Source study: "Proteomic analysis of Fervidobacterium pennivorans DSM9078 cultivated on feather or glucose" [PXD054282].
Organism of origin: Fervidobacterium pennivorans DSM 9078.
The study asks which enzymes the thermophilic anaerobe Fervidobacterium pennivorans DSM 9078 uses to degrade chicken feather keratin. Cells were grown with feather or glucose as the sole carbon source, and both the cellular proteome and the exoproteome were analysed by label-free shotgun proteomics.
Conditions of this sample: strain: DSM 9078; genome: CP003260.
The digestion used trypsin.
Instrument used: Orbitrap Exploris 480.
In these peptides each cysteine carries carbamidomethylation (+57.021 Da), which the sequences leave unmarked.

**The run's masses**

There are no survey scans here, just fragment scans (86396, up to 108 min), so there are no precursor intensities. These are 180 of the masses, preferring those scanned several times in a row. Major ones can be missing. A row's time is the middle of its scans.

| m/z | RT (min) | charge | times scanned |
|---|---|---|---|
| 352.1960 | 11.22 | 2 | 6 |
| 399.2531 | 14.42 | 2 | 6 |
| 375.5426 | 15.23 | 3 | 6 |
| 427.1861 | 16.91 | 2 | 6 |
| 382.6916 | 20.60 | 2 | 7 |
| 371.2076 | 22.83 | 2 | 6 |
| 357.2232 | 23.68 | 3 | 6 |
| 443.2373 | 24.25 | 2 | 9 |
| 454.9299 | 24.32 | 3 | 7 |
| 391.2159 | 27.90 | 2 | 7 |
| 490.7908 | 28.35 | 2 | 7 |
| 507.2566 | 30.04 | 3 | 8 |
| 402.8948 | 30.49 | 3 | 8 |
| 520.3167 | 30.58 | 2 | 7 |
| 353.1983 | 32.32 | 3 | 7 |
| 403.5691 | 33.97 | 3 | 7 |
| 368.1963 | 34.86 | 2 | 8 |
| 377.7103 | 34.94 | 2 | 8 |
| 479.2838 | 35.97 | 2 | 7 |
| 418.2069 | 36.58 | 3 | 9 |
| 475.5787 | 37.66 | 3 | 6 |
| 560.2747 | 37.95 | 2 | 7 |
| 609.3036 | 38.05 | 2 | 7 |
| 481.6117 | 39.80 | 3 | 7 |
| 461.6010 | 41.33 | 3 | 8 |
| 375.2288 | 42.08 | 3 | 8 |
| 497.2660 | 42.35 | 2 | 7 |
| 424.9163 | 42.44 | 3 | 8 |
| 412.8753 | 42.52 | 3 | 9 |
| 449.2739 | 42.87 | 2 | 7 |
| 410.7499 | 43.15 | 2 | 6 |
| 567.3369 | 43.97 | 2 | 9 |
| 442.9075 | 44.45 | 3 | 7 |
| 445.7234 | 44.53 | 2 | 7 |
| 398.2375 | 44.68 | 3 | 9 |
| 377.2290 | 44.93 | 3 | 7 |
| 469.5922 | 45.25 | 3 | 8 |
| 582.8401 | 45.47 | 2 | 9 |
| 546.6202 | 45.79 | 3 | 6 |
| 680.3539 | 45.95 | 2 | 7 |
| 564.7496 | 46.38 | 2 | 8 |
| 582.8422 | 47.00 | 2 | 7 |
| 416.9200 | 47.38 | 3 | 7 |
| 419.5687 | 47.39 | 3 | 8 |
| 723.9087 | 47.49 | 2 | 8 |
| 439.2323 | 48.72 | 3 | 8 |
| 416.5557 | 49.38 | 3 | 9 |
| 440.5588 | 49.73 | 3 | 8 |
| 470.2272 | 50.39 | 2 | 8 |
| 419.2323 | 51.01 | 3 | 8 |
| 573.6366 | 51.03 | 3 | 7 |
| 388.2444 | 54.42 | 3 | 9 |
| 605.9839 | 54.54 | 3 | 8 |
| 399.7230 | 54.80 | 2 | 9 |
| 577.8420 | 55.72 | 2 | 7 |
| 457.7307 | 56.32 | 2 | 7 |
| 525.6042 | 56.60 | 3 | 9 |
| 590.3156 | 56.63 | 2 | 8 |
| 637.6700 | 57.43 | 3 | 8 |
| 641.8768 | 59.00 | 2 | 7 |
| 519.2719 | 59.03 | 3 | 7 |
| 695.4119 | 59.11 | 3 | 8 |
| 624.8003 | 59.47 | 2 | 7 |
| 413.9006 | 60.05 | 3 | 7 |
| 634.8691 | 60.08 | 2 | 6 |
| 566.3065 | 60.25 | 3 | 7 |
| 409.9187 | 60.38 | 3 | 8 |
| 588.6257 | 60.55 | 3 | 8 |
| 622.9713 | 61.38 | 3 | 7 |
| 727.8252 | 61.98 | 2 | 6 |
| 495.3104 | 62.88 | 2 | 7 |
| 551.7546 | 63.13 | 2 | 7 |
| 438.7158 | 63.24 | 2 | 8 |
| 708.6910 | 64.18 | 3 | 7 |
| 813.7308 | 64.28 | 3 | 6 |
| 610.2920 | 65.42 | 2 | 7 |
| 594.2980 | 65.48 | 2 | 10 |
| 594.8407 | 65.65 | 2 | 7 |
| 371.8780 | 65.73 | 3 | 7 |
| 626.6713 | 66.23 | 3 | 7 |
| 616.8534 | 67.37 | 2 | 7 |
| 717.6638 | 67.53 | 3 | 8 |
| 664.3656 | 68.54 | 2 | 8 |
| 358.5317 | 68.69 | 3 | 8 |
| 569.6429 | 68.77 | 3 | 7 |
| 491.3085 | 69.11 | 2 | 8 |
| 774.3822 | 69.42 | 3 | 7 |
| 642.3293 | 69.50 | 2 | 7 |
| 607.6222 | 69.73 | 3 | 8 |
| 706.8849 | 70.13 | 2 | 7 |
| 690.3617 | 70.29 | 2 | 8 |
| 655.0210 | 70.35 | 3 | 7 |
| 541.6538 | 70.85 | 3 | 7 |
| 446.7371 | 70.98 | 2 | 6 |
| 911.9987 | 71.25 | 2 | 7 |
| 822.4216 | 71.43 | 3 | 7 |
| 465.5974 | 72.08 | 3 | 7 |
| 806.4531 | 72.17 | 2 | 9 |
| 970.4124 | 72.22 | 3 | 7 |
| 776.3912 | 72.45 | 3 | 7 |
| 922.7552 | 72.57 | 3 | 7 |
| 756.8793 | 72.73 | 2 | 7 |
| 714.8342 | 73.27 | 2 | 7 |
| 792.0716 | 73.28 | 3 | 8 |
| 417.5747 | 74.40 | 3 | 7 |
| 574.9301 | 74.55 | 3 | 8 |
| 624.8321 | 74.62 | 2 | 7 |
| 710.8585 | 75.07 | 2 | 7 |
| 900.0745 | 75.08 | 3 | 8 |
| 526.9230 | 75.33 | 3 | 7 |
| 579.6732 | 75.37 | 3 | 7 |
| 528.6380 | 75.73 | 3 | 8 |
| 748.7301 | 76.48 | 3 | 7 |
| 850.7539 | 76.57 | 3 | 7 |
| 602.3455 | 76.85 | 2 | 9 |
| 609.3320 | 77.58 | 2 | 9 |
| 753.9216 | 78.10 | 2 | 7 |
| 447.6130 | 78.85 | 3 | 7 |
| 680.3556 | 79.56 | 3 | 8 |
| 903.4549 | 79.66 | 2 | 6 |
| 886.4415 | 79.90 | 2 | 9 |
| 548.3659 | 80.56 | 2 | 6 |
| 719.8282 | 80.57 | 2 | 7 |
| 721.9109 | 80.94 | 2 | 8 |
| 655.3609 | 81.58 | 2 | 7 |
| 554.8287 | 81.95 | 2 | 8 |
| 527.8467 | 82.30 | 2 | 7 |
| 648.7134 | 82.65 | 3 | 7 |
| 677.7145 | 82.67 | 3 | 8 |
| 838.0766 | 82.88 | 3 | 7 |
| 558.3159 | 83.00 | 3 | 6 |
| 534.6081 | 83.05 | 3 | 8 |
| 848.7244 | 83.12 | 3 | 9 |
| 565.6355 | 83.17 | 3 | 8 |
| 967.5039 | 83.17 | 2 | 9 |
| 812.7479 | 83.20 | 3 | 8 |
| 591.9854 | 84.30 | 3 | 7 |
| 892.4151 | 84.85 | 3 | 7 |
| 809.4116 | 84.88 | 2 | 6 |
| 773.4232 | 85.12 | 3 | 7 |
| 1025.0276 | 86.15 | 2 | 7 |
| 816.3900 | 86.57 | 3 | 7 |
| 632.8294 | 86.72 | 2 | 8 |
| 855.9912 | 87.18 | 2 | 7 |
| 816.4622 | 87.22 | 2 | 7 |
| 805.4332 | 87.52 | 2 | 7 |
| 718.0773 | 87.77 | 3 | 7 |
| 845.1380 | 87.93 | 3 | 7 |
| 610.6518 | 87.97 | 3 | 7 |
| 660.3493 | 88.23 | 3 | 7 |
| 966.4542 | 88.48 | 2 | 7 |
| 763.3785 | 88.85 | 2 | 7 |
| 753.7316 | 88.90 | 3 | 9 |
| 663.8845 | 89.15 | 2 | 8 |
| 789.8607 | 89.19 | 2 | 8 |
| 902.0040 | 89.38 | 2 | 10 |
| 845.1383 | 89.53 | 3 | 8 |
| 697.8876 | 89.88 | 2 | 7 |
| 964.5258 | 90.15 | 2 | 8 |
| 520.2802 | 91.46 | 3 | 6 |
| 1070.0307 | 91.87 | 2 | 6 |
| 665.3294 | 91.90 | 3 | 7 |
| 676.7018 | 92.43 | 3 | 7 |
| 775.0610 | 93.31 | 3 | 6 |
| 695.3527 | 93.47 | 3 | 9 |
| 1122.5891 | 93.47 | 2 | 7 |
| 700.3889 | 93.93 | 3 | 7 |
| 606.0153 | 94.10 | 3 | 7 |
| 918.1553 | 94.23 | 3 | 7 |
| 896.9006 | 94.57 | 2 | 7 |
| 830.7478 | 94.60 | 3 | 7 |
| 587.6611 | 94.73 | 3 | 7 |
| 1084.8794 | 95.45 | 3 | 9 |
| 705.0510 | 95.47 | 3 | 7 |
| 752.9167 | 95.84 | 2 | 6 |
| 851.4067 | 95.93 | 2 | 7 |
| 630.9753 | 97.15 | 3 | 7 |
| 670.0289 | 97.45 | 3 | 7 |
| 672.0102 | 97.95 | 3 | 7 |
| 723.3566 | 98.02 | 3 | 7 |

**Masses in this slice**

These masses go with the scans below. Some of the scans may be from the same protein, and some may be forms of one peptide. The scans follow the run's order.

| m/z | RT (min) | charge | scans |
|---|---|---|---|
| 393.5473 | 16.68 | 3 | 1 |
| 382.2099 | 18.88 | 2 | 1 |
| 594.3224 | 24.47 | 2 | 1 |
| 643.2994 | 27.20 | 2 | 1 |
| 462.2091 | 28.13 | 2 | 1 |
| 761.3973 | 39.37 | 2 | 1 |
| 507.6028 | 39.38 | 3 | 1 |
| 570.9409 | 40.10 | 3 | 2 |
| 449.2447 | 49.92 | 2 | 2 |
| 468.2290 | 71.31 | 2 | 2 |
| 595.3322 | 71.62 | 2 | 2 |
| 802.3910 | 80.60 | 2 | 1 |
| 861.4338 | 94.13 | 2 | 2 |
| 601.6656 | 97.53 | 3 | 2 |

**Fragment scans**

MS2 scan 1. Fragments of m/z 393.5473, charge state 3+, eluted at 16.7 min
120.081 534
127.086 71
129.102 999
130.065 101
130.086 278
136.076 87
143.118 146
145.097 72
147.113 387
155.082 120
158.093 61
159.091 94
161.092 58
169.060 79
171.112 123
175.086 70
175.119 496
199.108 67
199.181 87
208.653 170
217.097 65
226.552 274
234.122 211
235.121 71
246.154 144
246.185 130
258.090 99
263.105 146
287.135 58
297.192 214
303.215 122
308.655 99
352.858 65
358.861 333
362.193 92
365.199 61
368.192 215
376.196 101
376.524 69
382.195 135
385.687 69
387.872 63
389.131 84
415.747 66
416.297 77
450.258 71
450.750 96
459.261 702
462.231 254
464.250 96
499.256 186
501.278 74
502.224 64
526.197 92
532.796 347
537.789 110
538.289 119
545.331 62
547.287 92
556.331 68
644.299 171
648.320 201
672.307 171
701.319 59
Annotation:
175.119 → y1+ +R
303.215 → y2+ +K
416.297 → y3+ +I
208.653 → y3++
415.747 → y6++ +REE
459.261 → y7++ +S
532.796 → y8++ +F
158.093 → y1-NH3+
450.258 → y7-H2O++
450.750 → y7-NH3++
234.122 → a2+
387.872 → prec-NH3+++
502.224 → internal SREE
120.081 → immonium F
Likeliest peptide: NFSREEIKR
Chance of being right: 0.99
From: DNA ligase (ligA, H9UB41)

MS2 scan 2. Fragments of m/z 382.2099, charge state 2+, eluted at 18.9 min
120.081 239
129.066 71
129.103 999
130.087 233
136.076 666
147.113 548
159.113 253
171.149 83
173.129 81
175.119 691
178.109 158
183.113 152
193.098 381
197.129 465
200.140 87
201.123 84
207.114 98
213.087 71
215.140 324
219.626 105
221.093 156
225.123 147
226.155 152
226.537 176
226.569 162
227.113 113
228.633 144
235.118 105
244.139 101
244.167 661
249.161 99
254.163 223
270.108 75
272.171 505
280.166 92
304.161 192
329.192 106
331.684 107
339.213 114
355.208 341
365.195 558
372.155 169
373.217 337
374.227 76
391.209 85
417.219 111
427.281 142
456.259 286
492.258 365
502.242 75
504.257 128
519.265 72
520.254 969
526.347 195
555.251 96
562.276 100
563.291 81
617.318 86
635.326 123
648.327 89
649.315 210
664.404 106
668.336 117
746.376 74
Annotation: no ion series assigned
Likeliest peptide: unknown

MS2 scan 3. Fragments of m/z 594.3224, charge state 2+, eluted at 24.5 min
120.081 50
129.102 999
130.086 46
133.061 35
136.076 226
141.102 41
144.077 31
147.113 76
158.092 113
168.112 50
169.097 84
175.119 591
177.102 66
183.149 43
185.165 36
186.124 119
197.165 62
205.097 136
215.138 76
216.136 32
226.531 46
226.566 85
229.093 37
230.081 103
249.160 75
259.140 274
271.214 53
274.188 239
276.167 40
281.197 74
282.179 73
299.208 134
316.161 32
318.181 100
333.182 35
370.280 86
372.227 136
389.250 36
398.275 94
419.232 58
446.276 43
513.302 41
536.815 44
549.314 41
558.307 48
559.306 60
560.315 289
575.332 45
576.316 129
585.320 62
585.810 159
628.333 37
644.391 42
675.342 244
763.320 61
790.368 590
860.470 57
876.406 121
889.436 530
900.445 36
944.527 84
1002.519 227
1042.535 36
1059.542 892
Annotation:
175.119 → y1+ +R
389.250 → y3+ +TI
446.276 → y4+ +G
560.315 → y5+ +N
675.342 → y6+ +D
790.368 → y7+ +D
889.436 → y8+ +V
1002.519 → y9+ +L
1059.542 → y10+ +G
186.124 → b2+ +KG
299.208 → b3+ +L
398.275 → b4+ +V
513.302 → b5+ +D
628.333 → b6+ +D
900.445 → b9+ +NGT
158.092 → y1-NH3+
372.227 → y3-NH3+
168.112 → b2-H2O+
169.097 → b2-NH3+
281.197 → b3-H2O+
282.179 → b3-NH3+
271.214 → a3+
370.280 → a4+
585.320 → prec-H2O++
585.810 → prec-NH3++
215.138 → internal TI
Likeliest peptide: KGLVDDNGTIR
Chance of being right: 0.99
From: Uncharacterized protein (Ferpe_0079, H9U9P8)

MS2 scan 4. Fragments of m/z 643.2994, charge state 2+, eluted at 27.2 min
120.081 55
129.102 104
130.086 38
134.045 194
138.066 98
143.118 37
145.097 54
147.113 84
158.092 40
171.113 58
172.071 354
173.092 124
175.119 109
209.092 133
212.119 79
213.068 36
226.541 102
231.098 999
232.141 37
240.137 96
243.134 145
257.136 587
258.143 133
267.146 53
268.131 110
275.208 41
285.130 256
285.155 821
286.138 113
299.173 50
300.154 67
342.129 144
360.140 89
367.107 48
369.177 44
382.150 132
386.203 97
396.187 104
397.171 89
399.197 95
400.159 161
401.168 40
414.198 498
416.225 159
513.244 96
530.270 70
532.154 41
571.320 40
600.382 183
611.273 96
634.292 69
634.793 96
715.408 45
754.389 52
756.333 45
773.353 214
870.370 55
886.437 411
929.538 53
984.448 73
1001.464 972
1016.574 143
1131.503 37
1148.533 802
Annotation:
175.119 → y1+ +R
232.141 → y2+ +G
416.225 → y4+ +PS
530.270 → y5+ +N
773.353 → y7+ +EN
886.437 → y8+ +L
1001.464 → y9+ +D
1148.533 → y10+ +F
285.130 → b2+ +HF
400.159 → b3+ +D
513.244 → b4+ +L
756.333 → b6+ +EN
870.370 → b7+ +N
158.092 → y1-NH3+
399.197 → y4-NH3+
984.448 → y9-NH3+
1131.503 → y10-NH3+
382.150 → b3-H2O+
257.136 → a2+
634.292 → prec-H2O++
634.793 → prec-NH3++
243.134 → internal LE
120.081 → immonium F
Likeliest peptide: HFDLENNPSGR
Chance of being right: 0.99
From: Uncharacterized protein (Ferpe_0079, H9U9P8)

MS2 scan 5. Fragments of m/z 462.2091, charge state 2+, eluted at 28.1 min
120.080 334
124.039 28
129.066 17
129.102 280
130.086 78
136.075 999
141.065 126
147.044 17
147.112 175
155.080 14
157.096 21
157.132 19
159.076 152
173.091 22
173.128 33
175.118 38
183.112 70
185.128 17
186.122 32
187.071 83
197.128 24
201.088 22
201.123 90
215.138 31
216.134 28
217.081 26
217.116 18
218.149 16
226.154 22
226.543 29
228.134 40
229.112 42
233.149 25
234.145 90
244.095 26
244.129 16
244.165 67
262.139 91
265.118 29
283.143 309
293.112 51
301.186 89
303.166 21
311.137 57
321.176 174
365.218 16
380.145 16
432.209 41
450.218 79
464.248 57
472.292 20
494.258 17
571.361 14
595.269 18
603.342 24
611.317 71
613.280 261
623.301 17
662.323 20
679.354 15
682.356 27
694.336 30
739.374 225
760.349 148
Annotation:
147.112 → y1+ +K
234.145 → y2+ +S
321.176 → y3+ +S
450.218 → y4+ +E
613.280 → y5+ +Y
760.349 → y6+ +F
311.137 → b2+ +YF
129.102 → y1-H2O+
130.086 → y1-NH3+
216.134 → y2-H2O+
217.116 → y2-NH3+
303.166 → y3-H2O+
432.209 → y4-H2O+
595.269 → y5-H2O+
283.143 → a2+
217.081 → internal ES
265.118 → internal YE-CO
293.112 → internal YE
380.145 → internal YES
120.080 → immonium F
136.075 → immonium Y
Likeliest peptide: YFYESSK
Chance of being right: 0.99
From: Uncharacterized protein (Ferpe_0079, H9U9P8)
Likely co-fragmented peptide: EVAEEFAK [z=2] - y2+ 218.149, y3+ 365.218, y4+ 494.258, y5+ 623.301, y6+ 694.336

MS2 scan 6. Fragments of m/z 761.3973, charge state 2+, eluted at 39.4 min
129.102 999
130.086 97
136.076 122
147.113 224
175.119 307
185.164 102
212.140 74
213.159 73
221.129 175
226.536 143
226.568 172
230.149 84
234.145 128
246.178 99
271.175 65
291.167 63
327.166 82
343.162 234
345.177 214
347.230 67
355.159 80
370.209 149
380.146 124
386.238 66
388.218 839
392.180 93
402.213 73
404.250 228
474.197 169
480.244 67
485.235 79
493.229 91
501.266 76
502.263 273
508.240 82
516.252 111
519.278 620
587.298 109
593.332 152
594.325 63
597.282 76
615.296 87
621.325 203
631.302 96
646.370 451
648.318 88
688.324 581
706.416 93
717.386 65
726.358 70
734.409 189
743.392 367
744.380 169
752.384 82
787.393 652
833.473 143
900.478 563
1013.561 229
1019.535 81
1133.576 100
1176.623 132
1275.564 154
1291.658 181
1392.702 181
Annotation:
147.113 → y1+ +K
234.145 → y2+ +S
291.167 → y3+ +G
388.218 → y4+ +P
502.263 → y5+ +N
631.302 → y6+ +E
688.324 → y7+ +G
787.393 → y8+ +V
900.478 → y9+ +I
1013.561 → y10+ +L
1176.623 → y11+ +Y
1291.658 → y12+ +D
1392.702 → y13+ +T
230.149 → b2+ +KT
345.177 → b3+ +D
508.240 → b4+ +Y
621.325 → b5+ +L
734.409 → b6+ +I
833.473 → b7+ +V
1019.535 → b9+ +GE
1133.576 → b10+ +N
129.102 → y1-H2O+
130.086 → y1-NH3+
370.209 → y4-H2O+
485.235 → y5-NH3+
212.140 → b2-H2O+
327.166 → b3-H2O+
717.386 → b6-NH3+
501.266 → b9-H2O++
480.244 → a4+
593.332 → a5+
706.416 → a6+
752.384 → prec-NH3++
185.164 → internal IV-CO
213.159 → internal IV
380.146 → internal TDY
392.180 → internal DYL
493.229 → internal TDYL
136.076 → immonium Y
Likeliest peptide: KTDYLIVGENPGSK via the M+1 peak
Chance of being right: 0.90
From: DNA ligase (ligA, H9UB41)

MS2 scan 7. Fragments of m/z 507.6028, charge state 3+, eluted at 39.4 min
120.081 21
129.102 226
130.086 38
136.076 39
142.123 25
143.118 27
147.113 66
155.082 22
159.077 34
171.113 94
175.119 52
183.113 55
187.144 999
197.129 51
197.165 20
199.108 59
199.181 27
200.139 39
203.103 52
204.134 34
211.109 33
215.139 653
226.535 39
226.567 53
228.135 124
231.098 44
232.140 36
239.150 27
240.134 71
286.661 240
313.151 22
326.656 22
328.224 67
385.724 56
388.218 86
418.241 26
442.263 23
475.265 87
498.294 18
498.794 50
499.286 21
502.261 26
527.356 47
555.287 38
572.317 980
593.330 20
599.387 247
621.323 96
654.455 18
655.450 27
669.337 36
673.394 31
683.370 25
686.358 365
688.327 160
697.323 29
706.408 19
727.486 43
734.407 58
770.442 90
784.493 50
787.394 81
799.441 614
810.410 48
Annotation:
147.113 → y1+ +K
388.218 → y4+ +PGS
502.261 → y5+ +N
688.327 → y7+ +GE
787.394 → y8+ +V
621.323 → b5+
734.407 → b6+ +I
129.102 → y1-H2O+
130.086 → y1-NH3+
593.330 → a5+
706.408 → a6+
136.076 → immonium Y
Likeliest peptide: KTDYLIVGENPGSK
Chance of being right: 0.90
From: DNA ligase (ligA, H9UB41)

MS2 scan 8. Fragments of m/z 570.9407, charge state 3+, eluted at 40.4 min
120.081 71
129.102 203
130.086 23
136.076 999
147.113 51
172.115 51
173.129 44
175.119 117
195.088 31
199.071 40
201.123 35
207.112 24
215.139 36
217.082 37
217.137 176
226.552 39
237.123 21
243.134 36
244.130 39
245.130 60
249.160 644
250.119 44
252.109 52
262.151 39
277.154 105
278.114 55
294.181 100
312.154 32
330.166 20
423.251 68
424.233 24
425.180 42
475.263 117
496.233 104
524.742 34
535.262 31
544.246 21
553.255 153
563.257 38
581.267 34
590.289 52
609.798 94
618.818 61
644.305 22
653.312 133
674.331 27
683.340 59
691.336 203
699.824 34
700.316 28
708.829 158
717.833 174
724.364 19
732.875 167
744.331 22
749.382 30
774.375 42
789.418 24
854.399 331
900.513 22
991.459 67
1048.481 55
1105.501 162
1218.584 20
Annotation:
175.119 → y1+ +R
262.151 → y2+ +S
475.263 → y4+ +NV
590.289 → y5+ +D
691.336 → y6+ +T
854.399 → y7+ +Y
991.459 → y8+ +H
496.233 → y8++
1048.481 → y9+ +G
524.742 → y9++
1105.501 → y10+ +G
553.255 → y10++
1218.584 → y11+ +L
609.798 → y11++
653.312 → y12++ +S
717.833 → y13++ +E
774.375 → y14++ +I
277.154 → b2+ +YI
544.246 → y10-H2O++
644.305 → y12-H2O++
708.829 → y13-H2O++
249.160 → a2+
173.129 → internal SL-CO
195.088 → internal GH
199.071 → internal ES-H2O
201.123 → internal SL
215.139 → internal IE-CO
217.082 → internal ES
243.134 → internal IE
252.109 → internal GGH
312.154 → internal IES-H2O
330.166 → internal IES
136.076 → immonium Y
Likeliest peptide: YIESLGGHYTDNVSR
Chance of being right: 0.99
From: DNA ligase (ligA, H9UB41)

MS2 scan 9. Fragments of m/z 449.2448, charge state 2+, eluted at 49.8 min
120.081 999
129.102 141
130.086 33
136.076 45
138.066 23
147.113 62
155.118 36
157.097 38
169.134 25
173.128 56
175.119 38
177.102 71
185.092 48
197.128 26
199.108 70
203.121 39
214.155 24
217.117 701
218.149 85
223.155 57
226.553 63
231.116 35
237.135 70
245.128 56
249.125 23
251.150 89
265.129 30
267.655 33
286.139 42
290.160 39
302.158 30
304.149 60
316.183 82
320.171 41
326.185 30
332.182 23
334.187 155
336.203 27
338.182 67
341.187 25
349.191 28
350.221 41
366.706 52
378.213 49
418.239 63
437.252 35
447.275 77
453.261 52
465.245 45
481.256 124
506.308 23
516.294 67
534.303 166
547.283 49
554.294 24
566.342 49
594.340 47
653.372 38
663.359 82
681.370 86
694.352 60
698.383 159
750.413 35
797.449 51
Annotation:
217.117 → y2+ +PT
304.149 → y3+ +S
554.294 → y5+ +HI
750.413 → y7+ +PV
245.128 → b2+ +FP
481.256 → b4+ +VH
594.340 → b5+ +I
681.370 → b6+ +S
341.187 → b6++
199.108 → y2-H2O+
286.139 → y3-H2O+
366.706 → y7-H2O++
326.185 → b3-H2O+
663.359 → b6-H2O+
332.182 → b6-H2O++
453.261 → a4+
566.342 → a5+
653.372 → a6+
157.097 → internal SP-CO
169.134 → internal PV-CO
185.092 → internal SP
197.128 → internal PV
223.155 → internal HI-CO
237.135 → internal VH
251.150 → internal HI
320.171 → internal HIS-H2O
334.187 → internal PVH
338.182 → internal HIS
350.221 → internal VHI
437.252 → internal VHIS
534.303 → internal PVHIS
120.081 → immonium F
Likeliest peptide: FPVHISPT
Chance of being right: 0.98
From: Uncharacterized protein (Ferpe_0079, H9U9P8)

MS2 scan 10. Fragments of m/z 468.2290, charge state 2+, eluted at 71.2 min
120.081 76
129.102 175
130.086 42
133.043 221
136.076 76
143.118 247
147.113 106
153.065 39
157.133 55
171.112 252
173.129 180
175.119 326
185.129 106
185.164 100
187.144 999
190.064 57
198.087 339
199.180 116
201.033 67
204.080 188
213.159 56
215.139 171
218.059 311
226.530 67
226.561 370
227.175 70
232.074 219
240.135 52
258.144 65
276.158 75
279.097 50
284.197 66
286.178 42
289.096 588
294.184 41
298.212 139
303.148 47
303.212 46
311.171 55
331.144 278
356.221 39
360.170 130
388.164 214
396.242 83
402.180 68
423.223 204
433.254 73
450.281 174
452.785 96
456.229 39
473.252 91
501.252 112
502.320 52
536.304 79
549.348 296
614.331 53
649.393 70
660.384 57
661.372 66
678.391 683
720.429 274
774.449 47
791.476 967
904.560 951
Annotation:
147.113 → y1+ +K
294.184 → y2+ +F
129.102 → y1-H2O+
130.086 → y1-NH3+
173.129 → a2+
120.081 → immonium F
136.076 → immonium Y
Likeliest peptide: SIYDYFK
Chance of being right: 0.75
From: DNA ligase (ligA, H9UB41), if the peptide is right
Likely co-fragmented peptide: IGCAVIIEVFKR [z=3] - b2+ 171.112, y1+ 175.119, y2+ 303.212, b3+ 331.144, b4+ 402.180, y3+ 450.281, b5+ 501.252, y4+ 549.348, b6+ 614.331, y5+ 678.391, y6+ 791.476, y7+ 904.560

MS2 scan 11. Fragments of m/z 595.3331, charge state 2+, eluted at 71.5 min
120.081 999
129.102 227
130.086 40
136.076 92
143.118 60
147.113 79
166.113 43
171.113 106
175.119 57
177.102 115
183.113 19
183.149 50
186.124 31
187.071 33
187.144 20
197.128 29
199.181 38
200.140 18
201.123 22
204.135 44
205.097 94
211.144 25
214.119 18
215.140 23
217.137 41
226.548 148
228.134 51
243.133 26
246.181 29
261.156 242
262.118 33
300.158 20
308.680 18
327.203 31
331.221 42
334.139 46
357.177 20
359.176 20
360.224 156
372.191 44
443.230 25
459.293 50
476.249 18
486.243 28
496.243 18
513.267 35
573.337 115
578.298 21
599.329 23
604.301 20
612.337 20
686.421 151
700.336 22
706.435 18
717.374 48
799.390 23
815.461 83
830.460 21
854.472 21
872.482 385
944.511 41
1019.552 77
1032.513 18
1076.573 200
Annotation:
147.113 → y1+ +K
204.135 → y2+ +G
261.156 → y3+ +G
360.224 → y4+ +V
459.293 → y5+ +V
573.337 → y6+ +N
686.421 → y7+ +L
815.461 → y8+ +E
872.482 → y9+ +G
1019.552 → y10+ +F
1076.573 → y11+ +G
171.113 → b2+ +LG
129.102 → y1-H2O+
130.086 → y1-NH3+
186.124 → y2-H2O+
854.472 → y9-H2O+
143.118 → a2+
177.102 → internal GF-CO
187.071 → internal GE
200.140 → internal LN-CO
205.097 → internal GF
214.119 → internal NV
215.140 → internal EL-CO
228.134 → internal LN
243.133 → internal EL
262.118 → internal GFG
327.203 → internal LNV
334.139 → internal FGE
357.177 → internal ELN
120.081 → immonium F
Likeliest peptide: LGFGELNVVGGK
Chance of being right: 0.99
From: Uncharacterized protein (Ferpe_0079, H9U9P8)

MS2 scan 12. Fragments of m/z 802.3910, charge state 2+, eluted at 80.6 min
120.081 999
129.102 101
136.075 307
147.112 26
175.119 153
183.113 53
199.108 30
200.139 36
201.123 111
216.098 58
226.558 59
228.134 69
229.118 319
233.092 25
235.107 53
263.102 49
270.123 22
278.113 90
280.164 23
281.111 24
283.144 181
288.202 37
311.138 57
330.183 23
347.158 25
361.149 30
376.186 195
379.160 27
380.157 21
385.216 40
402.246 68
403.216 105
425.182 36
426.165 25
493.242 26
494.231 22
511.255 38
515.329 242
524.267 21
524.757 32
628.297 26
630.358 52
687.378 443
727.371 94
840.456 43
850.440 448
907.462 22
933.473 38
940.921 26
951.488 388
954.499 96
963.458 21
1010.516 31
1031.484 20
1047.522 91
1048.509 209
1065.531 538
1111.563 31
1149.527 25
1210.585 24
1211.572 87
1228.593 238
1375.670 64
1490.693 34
Annotation:
175.119 → y1+ +R
288.202 → y2+ +L
402.246 → y3+ +N
515.329 → y4+ +I
630.358 → y5+ +D
687.378 → y6+ +G
850.440 → y7+ +Y
951.488 → y8+ +T
1065.531 → y9+ +N
1228.593 → y10+ +Y
1375.670 → y11+ +F
1490.693 → y12+ +D
229.118 → b2+ +LD
376.186 → b3+ +F
385.216 → y3-NH3+
933.473 → y8-H2O+
1047.522 → y9-H2O+
1048.509 → y9-NH3+
524.267 → y9-H2O++
524.757 → y9-NH3++
1210.585 → y10-H2O+
1211.572 → y10-NH3+
201.123 → a2+
200.139 → internal IN-CO
216.098 → internal NT
228.134 → internal IN
235.107 → internal DF-CO
263.102 → internal DF
278.113 → internal YN
283.144 → internal FY-CO
311.138 → internal FY
361.149 → internal YNT-H2O
379.160 → internal YNT
425.182 → internal FYN
426.165 → internal DFY
120.081 → immonium F
136.075 → immonium Y
Likeliest peptide: LDFYNTYGDINLR
Chance of being right: 0.99
From: Uncharacterized protein (Ferpe_0079, H9U9P8)

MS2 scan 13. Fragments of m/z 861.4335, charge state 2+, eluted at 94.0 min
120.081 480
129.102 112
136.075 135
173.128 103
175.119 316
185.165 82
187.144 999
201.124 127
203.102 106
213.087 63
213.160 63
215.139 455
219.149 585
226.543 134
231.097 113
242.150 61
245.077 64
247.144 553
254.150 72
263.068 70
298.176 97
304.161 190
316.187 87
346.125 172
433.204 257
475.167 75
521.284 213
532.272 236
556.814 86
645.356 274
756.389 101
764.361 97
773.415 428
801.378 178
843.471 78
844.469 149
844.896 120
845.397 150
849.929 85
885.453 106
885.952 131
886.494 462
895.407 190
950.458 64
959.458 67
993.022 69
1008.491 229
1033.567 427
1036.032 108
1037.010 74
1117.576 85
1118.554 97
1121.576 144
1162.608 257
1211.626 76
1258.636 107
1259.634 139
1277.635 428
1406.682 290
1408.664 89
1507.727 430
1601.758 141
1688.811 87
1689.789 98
Annotation:
175.119 → y1+ +R
304.161 → y2+ +E
433.204 → y3+ +E
532.272 → y4+ +V
645.356 → y5+ +L
773.415 → y6+ +Q
886.494 → y7+ +L
1033.567 → y8+ +F
1162.608 → y9+ +E
1277.635 → y10+ +D
1406.682 → y11+ +E
1507.727 → y12+ +T
215.139 → b2+ +TL
316.187 → b3+ +T
756.389 → y6-NH3+
1259.634 → y10-H2O+
298.176 → b3-H2O+
187.144 → a2+
185.165 → internal LV-CO
203.102 → internal TE-CO
213.087 → internal TE-H2O
213.160 → internal LV
231.097 → internal TE
242.150 → internal LQ
245.077 → internal ED
346.125 → internal TED
475.167 → internal TEDE
120.081 → immonium F
Likeliest peptide: TLTEDEFLQLVEER
Chance of being right: 0.99
From: DNA ligase (ligA, H9UB41)
Likely co-fragmented peptide: VFVTAM[Oxidation]DISPMDHLLMQDAFQR [z=3] - b2+ 247.144, y4+ 521.284, y7+ 895.407, y8+ 1008.491, y9+ 1121.576, y10+ 1258.636, y13+ 1601.758

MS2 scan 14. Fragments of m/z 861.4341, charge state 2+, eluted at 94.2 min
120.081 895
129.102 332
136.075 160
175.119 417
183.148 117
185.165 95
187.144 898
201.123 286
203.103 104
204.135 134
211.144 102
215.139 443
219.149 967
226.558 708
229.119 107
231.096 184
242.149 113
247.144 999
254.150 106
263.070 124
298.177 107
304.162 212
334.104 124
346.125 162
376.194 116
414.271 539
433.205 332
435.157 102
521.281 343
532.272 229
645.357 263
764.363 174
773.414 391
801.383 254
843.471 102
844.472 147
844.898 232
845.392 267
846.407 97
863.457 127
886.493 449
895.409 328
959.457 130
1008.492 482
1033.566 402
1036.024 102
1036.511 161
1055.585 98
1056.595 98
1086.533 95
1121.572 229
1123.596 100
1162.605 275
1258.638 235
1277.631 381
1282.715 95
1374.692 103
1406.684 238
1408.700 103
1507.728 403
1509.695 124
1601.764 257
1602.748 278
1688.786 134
The same precursor as scan 13 and at about the same time. Shared peaks include scan 13's y5+, y6+, y7+, y8+, y9+, y10+, y11+ and y12+.
Annotation:
175.119 → y1+ +R
304.162 → y2+ +E
433.205 → y3+ +E
532.272 → y4+ +V
645.357 → y5+ +L
773.414 → y6+ +Q
886.493 → y7+ +L
1033.566 → y8+ +F
1162.605 → y9+ +E
1277.631 → y10+ +D
1406.684 → y11+ +E
1507.728 → y12+ +T
215.139 → b2+ +TL
298.177 → b3-H2O+
187.144 → a2+
346.125 → internal TED
120.081 → immonium F
Likeliest peptide: TLTEDEFLQLVEER
Chance of being right: 0.99
From: DNA ligase (ligA, H9UB41)
Likely co-fragmented peptide: VFVTAM[Oxidation]DISPMDHLLMQDAFQR [z=3] - b2+ 247.144, y4+ 521.281, y6+ 764.363, y7+ 895.409, y8+ 1008.492, y9+ 1121.572, y10+ 1258.638, y13+ 1601.764, y14+ 1688.786

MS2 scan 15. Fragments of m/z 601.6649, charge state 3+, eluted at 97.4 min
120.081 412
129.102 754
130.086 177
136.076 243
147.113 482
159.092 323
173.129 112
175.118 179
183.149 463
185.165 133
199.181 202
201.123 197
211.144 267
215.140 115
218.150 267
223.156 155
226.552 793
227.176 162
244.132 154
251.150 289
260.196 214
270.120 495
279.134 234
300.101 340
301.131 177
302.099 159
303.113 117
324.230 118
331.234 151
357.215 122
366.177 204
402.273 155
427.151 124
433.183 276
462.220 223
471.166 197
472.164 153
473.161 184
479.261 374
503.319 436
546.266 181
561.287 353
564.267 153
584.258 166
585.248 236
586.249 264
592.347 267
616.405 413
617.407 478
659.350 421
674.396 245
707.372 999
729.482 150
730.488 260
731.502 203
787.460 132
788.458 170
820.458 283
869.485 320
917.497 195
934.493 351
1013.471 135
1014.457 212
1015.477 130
Annotation:
270.120 → y2+ +HN
433.183 → y3+ +Y
546.266 → y4+ +I
659.350 → y5+ +L
869.485 → y7+ +PI
251.150 → b2+ +HL
366.177 → b3+ +D
479.261 → b4+ +L
592.347 → b5+ +I
707.372 → b6+ +D
820.458 → b7+ +L
934.493 → b8+ +N
223.156 → a2+
324.230 → internal PIL
503.319 → internal ILIY
136.076 → immonium Y
Likeliest peptide: HLDLIDLNPILIYHN
Chance of being right: 0.99
From: Uncharacterized protein (Ferpe_0079, H9U9P8)

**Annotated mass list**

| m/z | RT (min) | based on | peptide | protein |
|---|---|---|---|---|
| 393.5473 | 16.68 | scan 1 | NFSREEIKR | ligA |
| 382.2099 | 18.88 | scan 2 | unknown | - |
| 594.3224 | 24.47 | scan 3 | KGLVDDNGTIR | Uncharacterized protein (H9U9P8) |
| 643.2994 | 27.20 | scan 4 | HFDLENNPSGR | Uncharacterized protein (H9U9P8) |
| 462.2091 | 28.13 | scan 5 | YFYESSK | Uncharacterized protein (H9U9P8) |
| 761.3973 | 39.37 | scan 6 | KTDYLIVGENPGSK via the M+1 peak | ligA |
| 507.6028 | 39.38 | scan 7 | KTDYLIVGENPGSK | ligA |
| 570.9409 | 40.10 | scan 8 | YIESLGGHYTDNVSR | ligA |
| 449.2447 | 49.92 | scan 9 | FPVHISPT | Uncharacterized protein (H9U9P8) |
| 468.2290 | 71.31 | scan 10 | SIYDYFK (uncertain) | ligA, if the peptide is right |
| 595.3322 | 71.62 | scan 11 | LGFGELNVVGGK | Uncharacterized protein (H9U9P8) |
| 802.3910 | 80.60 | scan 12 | LDFYNTYGDINLR | Uncharacterized protein (H9U9P8) |
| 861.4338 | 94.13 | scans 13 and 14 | TLTEDEFLQLVEER | ligA |
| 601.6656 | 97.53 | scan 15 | HLDLIDLNPILIYHN | Uncharacterized protein (H9U9P8) |

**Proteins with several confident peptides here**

- Scans 1, 6, 7, 8, 13 and 14: 4 peptides of DNA ligase (ligA, H9UB41). These scans cover residues 602-639 and 650-663 of its 672 residues. Scan 10 may belong here too.
- Scans 3, 4, 5, 9, 11, 12 and 15: 7 peptides of Uncharacterized protein (Ferpe_0079, H9U9P8). These scans cover residues 189-196, 244-250, 257-296, 385-395 and 435-445 of its 507 residues.